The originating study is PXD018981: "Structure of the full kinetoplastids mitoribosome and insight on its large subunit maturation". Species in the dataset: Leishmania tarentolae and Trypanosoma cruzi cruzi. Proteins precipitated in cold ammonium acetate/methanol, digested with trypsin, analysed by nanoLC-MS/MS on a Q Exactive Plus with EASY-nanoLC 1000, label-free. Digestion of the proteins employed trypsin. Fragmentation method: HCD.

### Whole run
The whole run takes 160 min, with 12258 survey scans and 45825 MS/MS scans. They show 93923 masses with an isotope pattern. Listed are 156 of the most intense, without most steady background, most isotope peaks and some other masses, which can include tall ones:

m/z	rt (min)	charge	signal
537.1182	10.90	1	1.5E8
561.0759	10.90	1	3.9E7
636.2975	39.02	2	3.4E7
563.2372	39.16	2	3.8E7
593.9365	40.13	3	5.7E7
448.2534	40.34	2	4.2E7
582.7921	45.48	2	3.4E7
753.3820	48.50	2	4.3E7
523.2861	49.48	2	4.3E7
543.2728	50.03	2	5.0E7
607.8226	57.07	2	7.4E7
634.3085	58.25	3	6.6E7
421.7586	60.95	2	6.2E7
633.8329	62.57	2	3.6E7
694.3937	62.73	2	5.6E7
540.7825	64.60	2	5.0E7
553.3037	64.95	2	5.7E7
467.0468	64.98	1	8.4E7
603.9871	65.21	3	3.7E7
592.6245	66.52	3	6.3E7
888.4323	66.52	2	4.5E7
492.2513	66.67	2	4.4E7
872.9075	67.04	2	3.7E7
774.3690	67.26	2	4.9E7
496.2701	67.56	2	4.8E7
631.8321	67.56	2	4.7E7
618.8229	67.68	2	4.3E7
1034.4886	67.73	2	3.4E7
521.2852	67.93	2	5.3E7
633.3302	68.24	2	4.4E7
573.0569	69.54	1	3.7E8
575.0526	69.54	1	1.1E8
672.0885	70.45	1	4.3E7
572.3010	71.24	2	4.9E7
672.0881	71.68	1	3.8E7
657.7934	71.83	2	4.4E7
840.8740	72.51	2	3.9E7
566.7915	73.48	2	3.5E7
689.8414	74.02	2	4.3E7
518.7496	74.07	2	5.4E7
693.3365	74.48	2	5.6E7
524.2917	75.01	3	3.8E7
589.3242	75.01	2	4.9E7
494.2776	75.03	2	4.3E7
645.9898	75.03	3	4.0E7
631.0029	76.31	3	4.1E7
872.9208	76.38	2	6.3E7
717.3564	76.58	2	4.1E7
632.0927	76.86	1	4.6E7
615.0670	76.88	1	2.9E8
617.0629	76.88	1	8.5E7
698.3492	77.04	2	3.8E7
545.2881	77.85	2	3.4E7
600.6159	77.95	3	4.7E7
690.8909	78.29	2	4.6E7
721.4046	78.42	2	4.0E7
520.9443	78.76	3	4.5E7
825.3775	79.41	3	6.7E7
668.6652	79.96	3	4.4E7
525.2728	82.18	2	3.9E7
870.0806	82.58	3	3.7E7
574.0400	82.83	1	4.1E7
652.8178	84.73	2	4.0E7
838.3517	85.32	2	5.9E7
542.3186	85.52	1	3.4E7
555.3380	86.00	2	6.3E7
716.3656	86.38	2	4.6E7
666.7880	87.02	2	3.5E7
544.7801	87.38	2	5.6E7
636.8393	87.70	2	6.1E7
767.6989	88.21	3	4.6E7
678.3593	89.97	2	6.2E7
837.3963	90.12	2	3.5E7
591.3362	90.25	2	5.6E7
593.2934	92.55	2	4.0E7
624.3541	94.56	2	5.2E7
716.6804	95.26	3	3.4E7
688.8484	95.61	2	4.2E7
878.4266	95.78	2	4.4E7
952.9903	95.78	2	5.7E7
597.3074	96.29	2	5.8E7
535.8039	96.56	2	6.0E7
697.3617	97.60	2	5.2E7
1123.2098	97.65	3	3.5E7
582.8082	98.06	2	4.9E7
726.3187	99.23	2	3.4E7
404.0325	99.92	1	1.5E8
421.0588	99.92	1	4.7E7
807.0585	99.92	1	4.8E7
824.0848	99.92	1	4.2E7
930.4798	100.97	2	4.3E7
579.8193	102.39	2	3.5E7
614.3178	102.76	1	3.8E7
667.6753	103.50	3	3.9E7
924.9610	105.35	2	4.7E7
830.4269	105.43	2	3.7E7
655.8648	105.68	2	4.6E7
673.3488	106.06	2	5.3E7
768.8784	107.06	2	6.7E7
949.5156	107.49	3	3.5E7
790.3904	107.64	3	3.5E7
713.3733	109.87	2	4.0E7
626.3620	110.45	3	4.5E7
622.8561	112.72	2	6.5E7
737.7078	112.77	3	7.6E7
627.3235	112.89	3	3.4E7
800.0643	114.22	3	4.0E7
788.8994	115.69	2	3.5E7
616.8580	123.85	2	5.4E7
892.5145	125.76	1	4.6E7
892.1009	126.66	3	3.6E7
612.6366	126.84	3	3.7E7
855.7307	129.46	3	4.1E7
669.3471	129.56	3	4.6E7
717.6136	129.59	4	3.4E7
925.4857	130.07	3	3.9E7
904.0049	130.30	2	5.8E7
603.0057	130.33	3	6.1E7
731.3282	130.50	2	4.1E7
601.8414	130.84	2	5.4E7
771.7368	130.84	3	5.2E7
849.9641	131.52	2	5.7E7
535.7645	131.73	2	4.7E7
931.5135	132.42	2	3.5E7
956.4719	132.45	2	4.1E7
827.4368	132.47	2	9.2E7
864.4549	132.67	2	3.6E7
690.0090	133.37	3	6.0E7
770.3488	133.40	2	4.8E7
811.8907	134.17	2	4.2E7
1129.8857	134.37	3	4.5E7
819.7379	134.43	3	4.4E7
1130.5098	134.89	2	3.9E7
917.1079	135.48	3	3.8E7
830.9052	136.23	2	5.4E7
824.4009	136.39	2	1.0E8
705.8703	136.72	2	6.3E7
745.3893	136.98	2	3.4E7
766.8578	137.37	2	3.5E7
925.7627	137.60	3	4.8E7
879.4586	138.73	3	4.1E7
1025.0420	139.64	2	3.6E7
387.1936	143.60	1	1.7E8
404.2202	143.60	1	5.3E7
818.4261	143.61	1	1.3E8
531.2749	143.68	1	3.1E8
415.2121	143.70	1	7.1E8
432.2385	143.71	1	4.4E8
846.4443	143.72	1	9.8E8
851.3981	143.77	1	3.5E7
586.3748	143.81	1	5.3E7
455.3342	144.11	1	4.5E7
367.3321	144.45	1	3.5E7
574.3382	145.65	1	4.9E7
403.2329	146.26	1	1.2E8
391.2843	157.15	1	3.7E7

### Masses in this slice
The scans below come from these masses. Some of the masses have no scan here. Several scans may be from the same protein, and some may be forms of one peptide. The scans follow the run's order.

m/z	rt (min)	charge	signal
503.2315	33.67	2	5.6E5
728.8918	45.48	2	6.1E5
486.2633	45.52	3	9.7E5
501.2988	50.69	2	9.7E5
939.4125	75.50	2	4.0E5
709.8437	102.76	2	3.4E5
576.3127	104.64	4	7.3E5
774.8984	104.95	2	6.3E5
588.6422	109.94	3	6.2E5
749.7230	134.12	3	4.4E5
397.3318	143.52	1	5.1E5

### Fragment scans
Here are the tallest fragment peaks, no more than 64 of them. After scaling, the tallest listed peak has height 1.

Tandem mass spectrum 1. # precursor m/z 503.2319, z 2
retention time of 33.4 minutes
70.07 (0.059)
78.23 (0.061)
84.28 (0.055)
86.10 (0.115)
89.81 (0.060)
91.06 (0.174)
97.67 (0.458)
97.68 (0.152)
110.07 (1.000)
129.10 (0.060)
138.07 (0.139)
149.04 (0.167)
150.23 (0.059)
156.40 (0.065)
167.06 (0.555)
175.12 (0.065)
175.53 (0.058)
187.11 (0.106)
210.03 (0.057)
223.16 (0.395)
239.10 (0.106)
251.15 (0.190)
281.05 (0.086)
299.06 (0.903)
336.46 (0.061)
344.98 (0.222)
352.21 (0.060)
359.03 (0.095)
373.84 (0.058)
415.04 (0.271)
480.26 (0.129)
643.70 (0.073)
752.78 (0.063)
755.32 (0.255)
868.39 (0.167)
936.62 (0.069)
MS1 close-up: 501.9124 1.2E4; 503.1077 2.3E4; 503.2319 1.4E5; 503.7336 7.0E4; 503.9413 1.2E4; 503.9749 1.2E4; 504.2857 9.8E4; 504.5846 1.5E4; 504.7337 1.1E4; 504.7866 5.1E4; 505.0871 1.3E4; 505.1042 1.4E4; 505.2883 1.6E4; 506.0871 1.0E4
Candidates, best first:
* HLC[Carbamidomethyl]DAYAR (99%)
Source protein: Uncharacterized protein (LtaPh_2703100, A0A640KJD2)
Explained peaks:
110.07 → imm(H)
223.16 → a2
755.32 → y6
251.15 → b2
868.39 → y7
86.10 → imm(L/I)
175.12 → y1

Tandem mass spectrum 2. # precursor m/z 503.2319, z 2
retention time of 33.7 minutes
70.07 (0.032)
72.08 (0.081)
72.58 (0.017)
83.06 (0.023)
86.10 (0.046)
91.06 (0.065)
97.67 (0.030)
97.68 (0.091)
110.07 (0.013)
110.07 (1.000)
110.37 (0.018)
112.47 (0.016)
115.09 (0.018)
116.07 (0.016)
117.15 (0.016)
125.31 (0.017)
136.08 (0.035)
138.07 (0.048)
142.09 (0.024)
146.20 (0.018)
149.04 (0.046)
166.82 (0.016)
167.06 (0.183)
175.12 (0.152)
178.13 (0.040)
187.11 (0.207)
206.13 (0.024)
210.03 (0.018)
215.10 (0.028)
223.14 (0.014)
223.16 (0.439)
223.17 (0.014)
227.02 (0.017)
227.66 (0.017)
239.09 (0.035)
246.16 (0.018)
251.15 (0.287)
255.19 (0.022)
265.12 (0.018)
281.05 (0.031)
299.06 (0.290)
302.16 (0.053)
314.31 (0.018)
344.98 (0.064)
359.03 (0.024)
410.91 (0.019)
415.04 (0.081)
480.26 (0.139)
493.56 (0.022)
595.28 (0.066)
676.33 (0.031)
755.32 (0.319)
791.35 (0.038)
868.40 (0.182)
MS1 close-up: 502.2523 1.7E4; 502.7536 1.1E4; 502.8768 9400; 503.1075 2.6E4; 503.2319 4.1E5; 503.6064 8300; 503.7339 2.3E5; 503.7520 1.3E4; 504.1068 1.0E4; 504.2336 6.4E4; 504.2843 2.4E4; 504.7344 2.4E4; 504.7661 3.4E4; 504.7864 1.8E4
The same precursor as scan 1 and at about the same time. Shared peaks include scan 1's b2, y1, y6 and y7.
Candidates, best first:
* HLC[Carbamidomethyl]DAYAR (99%)
Source protein: Uncharacterized protein (LtaPh_2703100, A0A640KJD2)
Explained peaks:
110.07 → imm(H)
223.16 → a2
755.32 → y6
251.15 → b2
868.40 → y7
175.12 → y1
480.26 → y4
595.28 → y5
86.10 → imm(L/I)
136.08 → imm(Y)
246.16 → y2

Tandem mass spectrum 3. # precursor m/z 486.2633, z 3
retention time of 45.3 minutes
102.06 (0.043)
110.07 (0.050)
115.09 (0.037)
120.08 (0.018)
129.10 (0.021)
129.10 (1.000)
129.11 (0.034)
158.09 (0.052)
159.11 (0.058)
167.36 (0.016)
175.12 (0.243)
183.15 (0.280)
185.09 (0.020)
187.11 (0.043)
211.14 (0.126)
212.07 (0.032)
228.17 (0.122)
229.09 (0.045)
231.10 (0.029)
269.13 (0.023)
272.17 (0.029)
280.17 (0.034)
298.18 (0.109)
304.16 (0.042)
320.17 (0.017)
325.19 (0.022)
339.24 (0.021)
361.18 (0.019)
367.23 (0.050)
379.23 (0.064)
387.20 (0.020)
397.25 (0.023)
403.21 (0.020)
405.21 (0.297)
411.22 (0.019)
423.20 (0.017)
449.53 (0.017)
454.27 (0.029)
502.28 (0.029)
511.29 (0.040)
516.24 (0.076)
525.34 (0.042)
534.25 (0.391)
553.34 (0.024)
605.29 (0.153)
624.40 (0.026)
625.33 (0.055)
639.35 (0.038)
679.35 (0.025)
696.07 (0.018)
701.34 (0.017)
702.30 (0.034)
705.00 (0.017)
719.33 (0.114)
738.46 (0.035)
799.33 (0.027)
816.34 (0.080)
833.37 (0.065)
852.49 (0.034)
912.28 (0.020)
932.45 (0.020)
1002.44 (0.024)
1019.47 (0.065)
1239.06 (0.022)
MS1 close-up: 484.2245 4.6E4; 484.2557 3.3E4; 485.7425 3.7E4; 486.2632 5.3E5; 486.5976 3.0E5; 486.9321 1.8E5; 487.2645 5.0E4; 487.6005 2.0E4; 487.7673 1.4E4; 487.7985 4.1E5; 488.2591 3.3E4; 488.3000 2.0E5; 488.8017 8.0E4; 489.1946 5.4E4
Candidates, best first:
* VKPISVNNAETER (99%)
Source protein: Uncharacterized protein (LtaPh_2703100, A0A640KJD2)
Explained peaks:
534.25 → y4
405.21 → y3
175.12 → y1
605.29 → y5
211.14 → b2-NH3
228.17 → b2
719.33 → y6
298.18 → PIS internal
816.34 → y7-NH3
516.24 → y4-H2O
1019.47 → y9
833.37 → y7
159.11 → SV-CO internal
625.33 → PISVNN internal
158.09 → y1-NH3
229.09 → NN internal
102.06 → imm(E)
187.11 → SV internal
304.16 → y2
525.34 → b5
511.29 → PISVN internal
738.46 → b7
280.17 → PIS-H2O internal
702.30 → y6-NH3
852.49 → b8
129.11 → imm(R)
231.10 → ET internal
624.40 → b6
679.35 → y12++
1002.44 → y9-NH3
397.25 → PISV internal
339.24 → KPI internal
387.20 → y3-H2O
932.45 → y8

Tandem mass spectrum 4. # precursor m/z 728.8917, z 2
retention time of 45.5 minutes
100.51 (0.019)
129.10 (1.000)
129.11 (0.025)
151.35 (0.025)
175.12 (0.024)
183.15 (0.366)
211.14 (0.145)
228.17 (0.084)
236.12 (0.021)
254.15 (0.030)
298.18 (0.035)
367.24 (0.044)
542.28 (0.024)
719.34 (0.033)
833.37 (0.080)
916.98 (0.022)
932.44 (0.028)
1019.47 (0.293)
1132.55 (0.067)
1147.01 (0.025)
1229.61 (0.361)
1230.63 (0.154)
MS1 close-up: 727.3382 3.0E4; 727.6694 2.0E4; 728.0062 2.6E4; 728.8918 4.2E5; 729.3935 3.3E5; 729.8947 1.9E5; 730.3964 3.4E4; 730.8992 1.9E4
The same neutral mass as scan 3, in a different charge state and at about the same time. The peaks in common include scan 3's b2, y1, y6, y7, y8 and y9.
Candidates, best first:
* VKPISVNNAETER (99%)
Source protein: Uncharacterized protein (LtaPh_2703100, A0A640KJD2)
Explained peaks:
1229.61 → y11
1019.47 → y9
211.14 → b2-NH3
228.17 → b2
833.37 → y7
1132.55 → y10
298.18 → PIS internal
719.34 → y6
932.44 → y8
129.11 → imm(R)
175.12 → y1

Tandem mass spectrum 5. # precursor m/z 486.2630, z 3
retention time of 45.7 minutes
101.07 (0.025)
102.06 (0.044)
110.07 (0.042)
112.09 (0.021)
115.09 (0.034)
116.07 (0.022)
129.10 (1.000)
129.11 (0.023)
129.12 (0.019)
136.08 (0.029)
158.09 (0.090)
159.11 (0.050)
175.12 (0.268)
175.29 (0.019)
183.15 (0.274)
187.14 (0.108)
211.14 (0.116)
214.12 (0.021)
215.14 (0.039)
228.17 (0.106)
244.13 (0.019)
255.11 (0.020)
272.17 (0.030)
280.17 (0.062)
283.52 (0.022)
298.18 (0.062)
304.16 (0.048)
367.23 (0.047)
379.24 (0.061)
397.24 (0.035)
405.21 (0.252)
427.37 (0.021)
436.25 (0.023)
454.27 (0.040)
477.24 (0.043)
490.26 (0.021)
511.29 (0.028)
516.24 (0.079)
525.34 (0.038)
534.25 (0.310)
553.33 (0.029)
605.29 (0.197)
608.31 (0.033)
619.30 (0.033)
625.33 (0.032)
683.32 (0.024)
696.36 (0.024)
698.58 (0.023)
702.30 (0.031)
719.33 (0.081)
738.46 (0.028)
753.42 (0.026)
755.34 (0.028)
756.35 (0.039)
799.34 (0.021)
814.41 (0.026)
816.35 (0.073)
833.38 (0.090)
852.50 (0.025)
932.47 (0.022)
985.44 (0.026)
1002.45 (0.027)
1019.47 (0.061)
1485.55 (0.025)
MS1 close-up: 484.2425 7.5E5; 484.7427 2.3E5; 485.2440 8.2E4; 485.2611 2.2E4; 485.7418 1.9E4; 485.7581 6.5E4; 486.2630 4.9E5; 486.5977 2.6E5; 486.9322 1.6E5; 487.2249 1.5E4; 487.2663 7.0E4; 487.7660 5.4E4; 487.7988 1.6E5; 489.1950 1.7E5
The same precursor as scan 3 and at about the same time. The peaks in common include that scan's y1, y2, y3, y4, y5, y6, y7 and y9.
Candidates, best first:
* VKPISVNNAETER (98%)
Source protein: Uncharacterized protein (LtaPh_2703100, A0A640KJD2)
Explained peaks:
534.25 → y4
175.12 → y1
405.21 → y3
605.29 → y5
211.14 → b2-NH3
228.17 → b2
158.09 → y1-NH3
833.38 → y7
719.33 → y6
516.24 → y4-H2O
816.35 → y7-NH3
280.17 → PIS-H2O internal
298.18 → PIS internal
1019.47 → y9
304.16 → y2
102.06 → imm(E)
525.34 → b5
397.24 → PISV internal
625.33 → PISVNN internal
702.30 → y6-NH3
511.29 → PISVN internal
738.46 → b7
1002.45 → y9-NH3
852.50 → b8
129.11 → imm(R)
214.12 → VN internal
112.09 → imm(R-NH3)

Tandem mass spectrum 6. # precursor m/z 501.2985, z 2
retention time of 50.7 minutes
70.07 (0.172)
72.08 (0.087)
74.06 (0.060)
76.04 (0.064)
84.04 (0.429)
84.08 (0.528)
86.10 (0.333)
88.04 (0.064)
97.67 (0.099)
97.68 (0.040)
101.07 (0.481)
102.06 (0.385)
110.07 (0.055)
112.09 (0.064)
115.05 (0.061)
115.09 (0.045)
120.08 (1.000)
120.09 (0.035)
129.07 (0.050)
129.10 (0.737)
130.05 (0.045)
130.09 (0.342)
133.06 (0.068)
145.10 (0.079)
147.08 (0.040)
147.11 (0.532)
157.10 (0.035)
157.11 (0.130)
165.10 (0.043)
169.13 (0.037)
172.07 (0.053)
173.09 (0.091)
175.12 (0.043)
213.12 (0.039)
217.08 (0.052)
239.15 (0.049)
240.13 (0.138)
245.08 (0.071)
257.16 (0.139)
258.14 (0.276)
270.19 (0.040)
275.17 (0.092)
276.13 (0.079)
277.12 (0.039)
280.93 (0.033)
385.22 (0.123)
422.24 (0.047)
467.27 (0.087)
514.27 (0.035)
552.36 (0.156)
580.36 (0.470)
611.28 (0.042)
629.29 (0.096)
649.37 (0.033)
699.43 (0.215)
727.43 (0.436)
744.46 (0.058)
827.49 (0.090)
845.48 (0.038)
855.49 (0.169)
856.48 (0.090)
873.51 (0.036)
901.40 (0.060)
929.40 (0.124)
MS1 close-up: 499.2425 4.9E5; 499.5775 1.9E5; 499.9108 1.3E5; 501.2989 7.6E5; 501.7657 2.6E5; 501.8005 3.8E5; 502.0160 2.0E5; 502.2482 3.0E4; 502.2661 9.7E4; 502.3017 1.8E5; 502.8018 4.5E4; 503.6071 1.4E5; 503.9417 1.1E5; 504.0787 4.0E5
Candidates, best first:
* RPVGGLFQK (99%)
Source protein: Uncharacterized protein (LtaPh_2703100, A0A640KJD2)
Explained peaks:
120.08 → imm(F)
129.10 → y1-H2O
147.11 → y1
84.08 → imm(K-NH3)
101.07 → imm(Q)
580.36 → b6
727.43 → b7
84.04 → imm(Q-NH3)
130.09 → y1-NH3
86.10 → imm(L/I)
258.14 → y2-NH3
699.43 → a7
70.07 → imm(P)
855.49 → b8
552.36 → a6
257.16 → y2-H2O
275.17 → y2
827.49 → a8
72.08 → imm(V)
467.27 → b5
276.13 → FQ internal
112.09 → imm(R-NH3)
115.05 → GG internal
422.24 → y3
845.48 → y8
157.10 → VG internal
649.37 → y6

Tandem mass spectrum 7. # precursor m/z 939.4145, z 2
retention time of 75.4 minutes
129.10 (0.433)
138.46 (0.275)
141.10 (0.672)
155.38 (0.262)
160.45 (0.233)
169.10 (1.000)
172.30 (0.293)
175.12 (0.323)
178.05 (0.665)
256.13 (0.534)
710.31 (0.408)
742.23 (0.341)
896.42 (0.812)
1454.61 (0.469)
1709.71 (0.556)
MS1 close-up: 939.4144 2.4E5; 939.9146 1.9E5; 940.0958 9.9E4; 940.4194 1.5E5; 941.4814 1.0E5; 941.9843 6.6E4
Candidates, best first:
* APSPAGDGDDVSVESSMTR (90%)
Source protein: Uncharacterized protein (LtaPh_2703100, A0A640KJD2)
Explained peaks:
169.10 → b2
896.42 → y8
141.10 → a2
1709.71 → y17
256.13 → b3
1454.61 → y14
710.31 → y6
175.12 → y1

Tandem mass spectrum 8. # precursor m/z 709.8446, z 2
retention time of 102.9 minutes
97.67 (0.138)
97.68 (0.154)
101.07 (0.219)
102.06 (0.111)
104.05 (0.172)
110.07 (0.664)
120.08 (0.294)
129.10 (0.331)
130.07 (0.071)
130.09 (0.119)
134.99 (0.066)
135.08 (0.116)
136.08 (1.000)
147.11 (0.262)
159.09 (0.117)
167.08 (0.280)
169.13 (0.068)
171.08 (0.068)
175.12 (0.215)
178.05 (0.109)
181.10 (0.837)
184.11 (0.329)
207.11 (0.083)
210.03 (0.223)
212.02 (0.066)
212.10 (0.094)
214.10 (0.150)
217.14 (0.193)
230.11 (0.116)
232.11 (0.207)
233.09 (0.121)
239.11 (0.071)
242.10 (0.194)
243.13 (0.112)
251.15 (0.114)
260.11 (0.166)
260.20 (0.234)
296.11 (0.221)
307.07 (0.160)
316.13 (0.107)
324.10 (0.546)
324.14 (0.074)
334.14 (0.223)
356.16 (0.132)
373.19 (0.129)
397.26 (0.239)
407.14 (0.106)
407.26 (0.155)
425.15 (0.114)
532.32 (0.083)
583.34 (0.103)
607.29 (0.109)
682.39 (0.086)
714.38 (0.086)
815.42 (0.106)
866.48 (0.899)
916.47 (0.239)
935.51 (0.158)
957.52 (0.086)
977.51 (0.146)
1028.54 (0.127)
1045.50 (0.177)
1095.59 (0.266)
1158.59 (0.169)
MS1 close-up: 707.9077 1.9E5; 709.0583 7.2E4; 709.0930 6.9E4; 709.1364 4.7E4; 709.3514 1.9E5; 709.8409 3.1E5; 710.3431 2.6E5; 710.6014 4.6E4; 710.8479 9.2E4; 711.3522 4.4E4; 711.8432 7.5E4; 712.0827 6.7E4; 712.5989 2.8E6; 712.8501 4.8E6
Candidates, best first:
* YC[Carbamidomethyl]TQPSAGFFIK (99%)
Source protein: Uncharacterized protein (LtaPh_2703100, A0A640KJD2)
Explained peaks:
136.08 → imm(Y)
866.48 → y8
324.10 → b2
129.10 → y1-H2O
120.08 → imm(F)
1095.59 → y10
147.11 → y1
260.20 → y2
296.11 → a2
101.07 → imm(Q)
407.26 → y3
977.51 → y9-NH3
130.09 → y1-NH3
425.15 → b3
607.29 → PSAGFF internal
407.14 → b3-H2O
682.39 → y6
Probable co-eluting peptide: QMLETTMWHLK, 2+, precursor 709.35. Ions: b2 260.11, b3 373.19, y3 397.26, y4 583.34, y5 714.38, y6 815.42, y7 916.47

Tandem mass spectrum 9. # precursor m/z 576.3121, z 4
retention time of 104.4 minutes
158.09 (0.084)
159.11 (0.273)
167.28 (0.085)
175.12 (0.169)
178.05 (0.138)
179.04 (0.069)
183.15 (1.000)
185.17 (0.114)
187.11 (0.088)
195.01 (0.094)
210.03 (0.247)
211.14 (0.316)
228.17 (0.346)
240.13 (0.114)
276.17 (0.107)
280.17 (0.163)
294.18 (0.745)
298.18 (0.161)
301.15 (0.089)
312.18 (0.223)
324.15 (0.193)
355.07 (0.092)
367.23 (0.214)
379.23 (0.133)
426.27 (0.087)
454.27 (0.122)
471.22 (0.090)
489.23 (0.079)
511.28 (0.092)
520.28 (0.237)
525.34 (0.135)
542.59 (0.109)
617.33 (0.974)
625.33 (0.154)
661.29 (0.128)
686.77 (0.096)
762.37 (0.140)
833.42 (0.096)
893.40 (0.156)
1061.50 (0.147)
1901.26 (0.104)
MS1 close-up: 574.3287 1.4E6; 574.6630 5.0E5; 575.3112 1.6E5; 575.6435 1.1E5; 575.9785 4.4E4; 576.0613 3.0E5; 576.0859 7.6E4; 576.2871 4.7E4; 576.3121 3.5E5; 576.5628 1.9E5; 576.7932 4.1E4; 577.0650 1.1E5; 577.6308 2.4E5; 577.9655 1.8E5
Candidates, best first:
* VKPISVNNAETERFVPPEFK picked at isotope +1 (90%)
Source protein: Uncharacterized protein (LtaPh_2703100, A0A640KJD2)
Explained peaks:
617.33 → y5
294.18 → y2
228.17 → b2
211.14 → b2-NH3
520.28 → y4
324.15 → PPE internal
280.17 → PIS-H2O internal
298.18 → PIS internal
625.33 → y10++
525.34 → b5
276.17 → y2-H2O
471.22 → PPEF internal
301.15 → SVN internal
426.27 → KPIS internal

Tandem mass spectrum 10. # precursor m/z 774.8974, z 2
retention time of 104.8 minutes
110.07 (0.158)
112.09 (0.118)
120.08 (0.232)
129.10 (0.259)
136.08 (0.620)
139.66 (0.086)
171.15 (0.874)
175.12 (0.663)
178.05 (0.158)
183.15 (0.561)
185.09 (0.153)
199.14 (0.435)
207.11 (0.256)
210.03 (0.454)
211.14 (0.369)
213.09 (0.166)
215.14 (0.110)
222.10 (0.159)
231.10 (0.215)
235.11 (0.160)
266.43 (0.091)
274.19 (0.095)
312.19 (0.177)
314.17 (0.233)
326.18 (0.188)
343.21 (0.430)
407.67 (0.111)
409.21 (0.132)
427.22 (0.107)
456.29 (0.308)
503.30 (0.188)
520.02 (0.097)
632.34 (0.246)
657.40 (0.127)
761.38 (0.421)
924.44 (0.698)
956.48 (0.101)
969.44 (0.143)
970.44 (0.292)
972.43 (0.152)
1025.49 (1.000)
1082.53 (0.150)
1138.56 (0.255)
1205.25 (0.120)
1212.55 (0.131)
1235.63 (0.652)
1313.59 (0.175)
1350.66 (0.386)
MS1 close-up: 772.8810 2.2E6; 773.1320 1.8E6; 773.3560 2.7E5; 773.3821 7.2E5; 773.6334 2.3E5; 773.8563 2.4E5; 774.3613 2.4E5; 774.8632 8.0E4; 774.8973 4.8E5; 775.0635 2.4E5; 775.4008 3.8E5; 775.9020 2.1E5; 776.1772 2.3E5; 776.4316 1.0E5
Candidates, best first:
* VVDPLTYEESAAVR (99%)
Source protein: Uncharacterized protein (LtaPh_2703100, A0A640KJD2)
Explained peaks:
1025.49 → y9
171.15 → a2
924.44 → y8
175.12 → y1
1235.63 → y11
136.08 → imm(Y)
183.15 → PL-CO internal
199.14 → b2
761.38 → y7
1350.66 → y12
211.14 → PL internal
1138.56 → y10
632.34 → y6
314.17 → b3
503.30 → y5
312.19 → PLT internal
213.09 → DP internal
185.09 → DP-CO internal
112.09 → imm(R-NH3)
427.22 → DPLT internal
274.19 → y2

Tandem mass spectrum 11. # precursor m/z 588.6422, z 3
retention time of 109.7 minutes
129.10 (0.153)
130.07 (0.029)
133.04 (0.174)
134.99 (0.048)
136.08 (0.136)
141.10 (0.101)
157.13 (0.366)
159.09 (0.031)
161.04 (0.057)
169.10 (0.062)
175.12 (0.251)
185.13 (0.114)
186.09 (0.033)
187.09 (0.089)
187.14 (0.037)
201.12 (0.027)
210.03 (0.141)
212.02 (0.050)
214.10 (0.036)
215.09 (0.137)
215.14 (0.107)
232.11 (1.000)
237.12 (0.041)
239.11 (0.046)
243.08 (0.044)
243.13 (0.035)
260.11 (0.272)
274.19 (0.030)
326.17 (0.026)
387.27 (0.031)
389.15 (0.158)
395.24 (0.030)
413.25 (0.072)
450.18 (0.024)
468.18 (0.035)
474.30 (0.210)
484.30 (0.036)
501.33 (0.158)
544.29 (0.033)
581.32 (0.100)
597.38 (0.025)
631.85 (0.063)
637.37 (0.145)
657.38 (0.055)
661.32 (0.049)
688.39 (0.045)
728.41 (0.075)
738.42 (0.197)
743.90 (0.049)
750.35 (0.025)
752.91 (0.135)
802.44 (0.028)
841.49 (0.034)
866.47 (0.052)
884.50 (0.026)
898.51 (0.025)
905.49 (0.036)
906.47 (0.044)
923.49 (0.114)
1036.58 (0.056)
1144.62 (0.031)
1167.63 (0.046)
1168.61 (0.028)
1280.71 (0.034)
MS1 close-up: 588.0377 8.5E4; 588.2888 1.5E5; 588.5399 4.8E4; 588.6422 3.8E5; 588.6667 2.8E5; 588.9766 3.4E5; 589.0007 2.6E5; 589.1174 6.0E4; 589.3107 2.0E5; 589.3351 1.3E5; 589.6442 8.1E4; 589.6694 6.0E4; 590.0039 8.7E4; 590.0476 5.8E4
Candidates, best first:
* C[Carbamidomethyl]VELTPYATLDGLRR (99%)
Source protein: Uncharacterized protein (LtaPh_2703100, A0A640KJD2)
Explained peaks:
232.11 → a2
260.11 → b2
175.12 → y1
133.04 → a1
501.33 → y4
389.15 → b3
136.08 → imm(Y)
752.91 → y13++
215.14 → LT internal
581.32 → y10++
631.85 → y11++
661.32 → PYATLD internal
743.90 → y13-H2O++
688.39 → y12++
187.14 → LT-CO internal
484.30 → y4-NH3
243.13 → EL internal
1144.62 → y10-NH3
802.44 → y14++
884.50 → y8-NH3
Probable co-eluting peptide: ALGNKLMLGQTYSLVR, 3+, precursor 588.67. Ions: b2 185.13, y2 274.19, y3 387.27, y4 474.30, b6 597.38, y5 637.37, b7 728.41, y6 738.42, b8 841.49, y7 866.47, b9 898.51, y8 923.49, y9 1036.58, y11 1280.71

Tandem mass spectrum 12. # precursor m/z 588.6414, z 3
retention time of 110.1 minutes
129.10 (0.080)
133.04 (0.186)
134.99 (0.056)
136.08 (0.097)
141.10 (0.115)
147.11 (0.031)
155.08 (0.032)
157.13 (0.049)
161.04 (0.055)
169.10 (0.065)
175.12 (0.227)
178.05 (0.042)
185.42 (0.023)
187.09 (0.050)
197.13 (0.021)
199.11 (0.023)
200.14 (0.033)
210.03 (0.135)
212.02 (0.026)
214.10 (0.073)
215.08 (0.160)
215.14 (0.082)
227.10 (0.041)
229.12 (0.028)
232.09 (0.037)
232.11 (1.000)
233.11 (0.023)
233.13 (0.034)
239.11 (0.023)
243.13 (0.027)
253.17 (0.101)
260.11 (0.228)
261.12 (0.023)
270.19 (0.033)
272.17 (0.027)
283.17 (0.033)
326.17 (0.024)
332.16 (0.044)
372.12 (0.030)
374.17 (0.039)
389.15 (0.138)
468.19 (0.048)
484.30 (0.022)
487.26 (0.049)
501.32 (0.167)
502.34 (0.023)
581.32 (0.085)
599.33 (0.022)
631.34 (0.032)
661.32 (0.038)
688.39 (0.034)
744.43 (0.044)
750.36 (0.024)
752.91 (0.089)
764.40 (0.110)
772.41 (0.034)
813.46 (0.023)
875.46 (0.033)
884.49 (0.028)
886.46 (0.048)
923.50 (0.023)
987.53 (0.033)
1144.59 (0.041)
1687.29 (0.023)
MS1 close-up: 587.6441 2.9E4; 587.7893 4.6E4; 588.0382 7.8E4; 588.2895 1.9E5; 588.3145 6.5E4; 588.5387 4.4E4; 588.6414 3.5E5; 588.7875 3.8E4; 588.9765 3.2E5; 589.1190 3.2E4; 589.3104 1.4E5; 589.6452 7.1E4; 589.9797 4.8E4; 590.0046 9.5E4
Same precursor as scan 11 and at about the same time. Shared peaks include scan 11's b2, b3, y1, y4, y10++, y12++ and y13++.
Candidates, best first:
* C[Carbamidomethyl]VELTPYATLDGLRR (90%)
Source protein: Uncharacterized protein (LtaPh_2703100, A0A640KJD2)
Explained peaks:
232.11 → a2
260.11 → b2
175.12 → y1
133.04 → a1
501.32 → y4
389.15 → b3
136.08 → imm(Y)
752.91 → y13++
581.32 → y10++
215.14 → LT internal
332.16 → PYA internal
661.32 → PYATLD internal
233.13 → PY-CO internal
688.39 → y12++
270.19 → LR internal
884.49 → y8-NH3
229.12 → VE internal
243.13 → EL internal
199.11 → TP internal
813.46 → y7-NH3
261.12 → PY internal
484.30 → y4-NH3
599.33 → y5-NH3
197.13 → LT-H2O internal

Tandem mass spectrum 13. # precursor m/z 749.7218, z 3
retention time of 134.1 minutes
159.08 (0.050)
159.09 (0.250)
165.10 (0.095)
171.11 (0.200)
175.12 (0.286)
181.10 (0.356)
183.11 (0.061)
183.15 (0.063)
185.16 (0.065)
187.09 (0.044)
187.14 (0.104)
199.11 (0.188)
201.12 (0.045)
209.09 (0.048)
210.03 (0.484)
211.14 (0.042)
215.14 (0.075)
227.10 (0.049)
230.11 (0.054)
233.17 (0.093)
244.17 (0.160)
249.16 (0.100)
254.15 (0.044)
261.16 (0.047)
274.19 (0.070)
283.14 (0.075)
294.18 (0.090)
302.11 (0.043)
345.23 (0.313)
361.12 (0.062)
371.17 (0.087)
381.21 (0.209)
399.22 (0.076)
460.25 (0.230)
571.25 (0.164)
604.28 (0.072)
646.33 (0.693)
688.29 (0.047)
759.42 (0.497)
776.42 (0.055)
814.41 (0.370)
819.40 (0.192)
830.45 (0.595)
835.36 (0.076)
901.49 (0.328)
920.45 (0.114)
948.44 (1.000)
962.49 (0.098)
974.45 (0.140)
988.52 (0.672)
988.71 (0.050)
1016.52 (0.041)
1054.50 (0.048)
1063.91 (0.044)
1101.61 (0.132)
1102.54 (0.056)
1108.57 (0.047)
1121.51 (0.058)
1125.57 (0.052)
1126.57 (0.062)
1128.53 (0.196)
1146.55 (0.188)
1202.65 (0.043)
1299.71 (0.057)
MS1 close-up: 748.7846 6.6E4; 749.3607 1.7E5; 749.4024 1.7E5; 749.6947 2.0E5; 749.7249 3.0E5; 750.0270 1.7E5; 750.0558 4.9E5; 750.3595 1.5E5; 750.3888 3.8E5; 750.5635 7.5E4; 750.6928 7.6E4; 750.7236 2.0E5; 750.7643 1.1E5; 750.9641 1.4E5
Candidates, best first:
* LFERDSAEPTLSAALWDAVR (99%)
Source protein: Uncharacterized protein (LtaPh_2703100, A0A640KJD2)
Explained peaks:
948.44 → b8
646.33 → y5
988.52 → y9
830.45 → y7
759.42 → y6
181.10 → PT-H2O internal
901.49 → y8
345.23 → y3
175.12 → y1
159.09 → imm(W)
460.25 → y4
171.11 → AV internal
1128.53 → b10-H2O
819.40 → b7
1146.55 → b10
199.11 → PT internal
1101.61 → y10
920.45 → a8
187.14 → TL-CO internal
233.17 → a2
399.22 → PTLS internal
215.14 → TL internal
274.19 → y2
183.11 → LS-H2O internal
1299.71 → y12
230.11 → SAA internal
159.08 → SA internal
227.10 → EP internal
209.09 → EP-H2O internal
261.16 → b2
201.12 → LS internal
302.11 → WD internal
1202.65 → y11
Probable co-eluting peptide: YLKLEEWYFC[Carbamidomethyl]PLC[Carbamidomethyl]AEPK, 3+, precursor 749.36. Ions: y2 244.17, b6 776.42, y7 814.41, b7 962.49, y8 974.45, y9 1121.51

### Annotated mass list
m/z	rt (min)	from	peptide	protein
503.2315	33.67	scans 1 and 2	HLC[Carbamidomethyl]DAYAR	Uncharacterized protein (A0A640KJD2)
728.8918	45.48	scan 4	VKPISVNNAETER	Uncharacterized protein (A0A640KJD2)
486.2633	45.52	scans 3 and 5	VKPISVNNAETER	Uncharacterized protein (A0A640KJD2)
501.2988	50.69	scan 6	RPVGGLFQK	Uncharacterized protein (A0A640KJD2)
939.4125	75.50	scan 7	APSPAGDGDDVSVESSMTR	Uncharacterized protein (A0A640KJD2)
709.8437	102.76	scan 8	YC[Carbamidomethyl]TQPSAGFFIK	Uncharacterized protein (A0A640KJD2)
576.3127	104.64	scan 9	VKPISVNNAETERFVPPEFK picked at isotope +1	Uncharacterized protein (A0A640KJD2)
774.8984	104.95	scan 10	VVDPLTYEESAAVR	Uncharacterized protein (A0A640KJD2)
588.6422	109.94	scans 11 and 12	C[Carbamidomethyl]VELTPYATLDGLRR	Uncharacterized protein (A0A640KJD2)
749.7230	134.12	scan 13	LFERDSAEPTLSAALWDAVR	Uncharacterized protein (A0A640KJD2)
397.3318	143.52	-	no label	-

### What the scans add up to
- Scans 1, 2, 3, 4, 5, 6, 7, 8, 9, 10, 11, 12 and 13: 9 peptides of Uncharacterized protein (LtaPh_2703100, A0A640KJD2). These scans cover residues 99-117, 155-169, 235-242, 306-317, 329-342, 379-398, 416-424 and 430-449 of its 496 residues.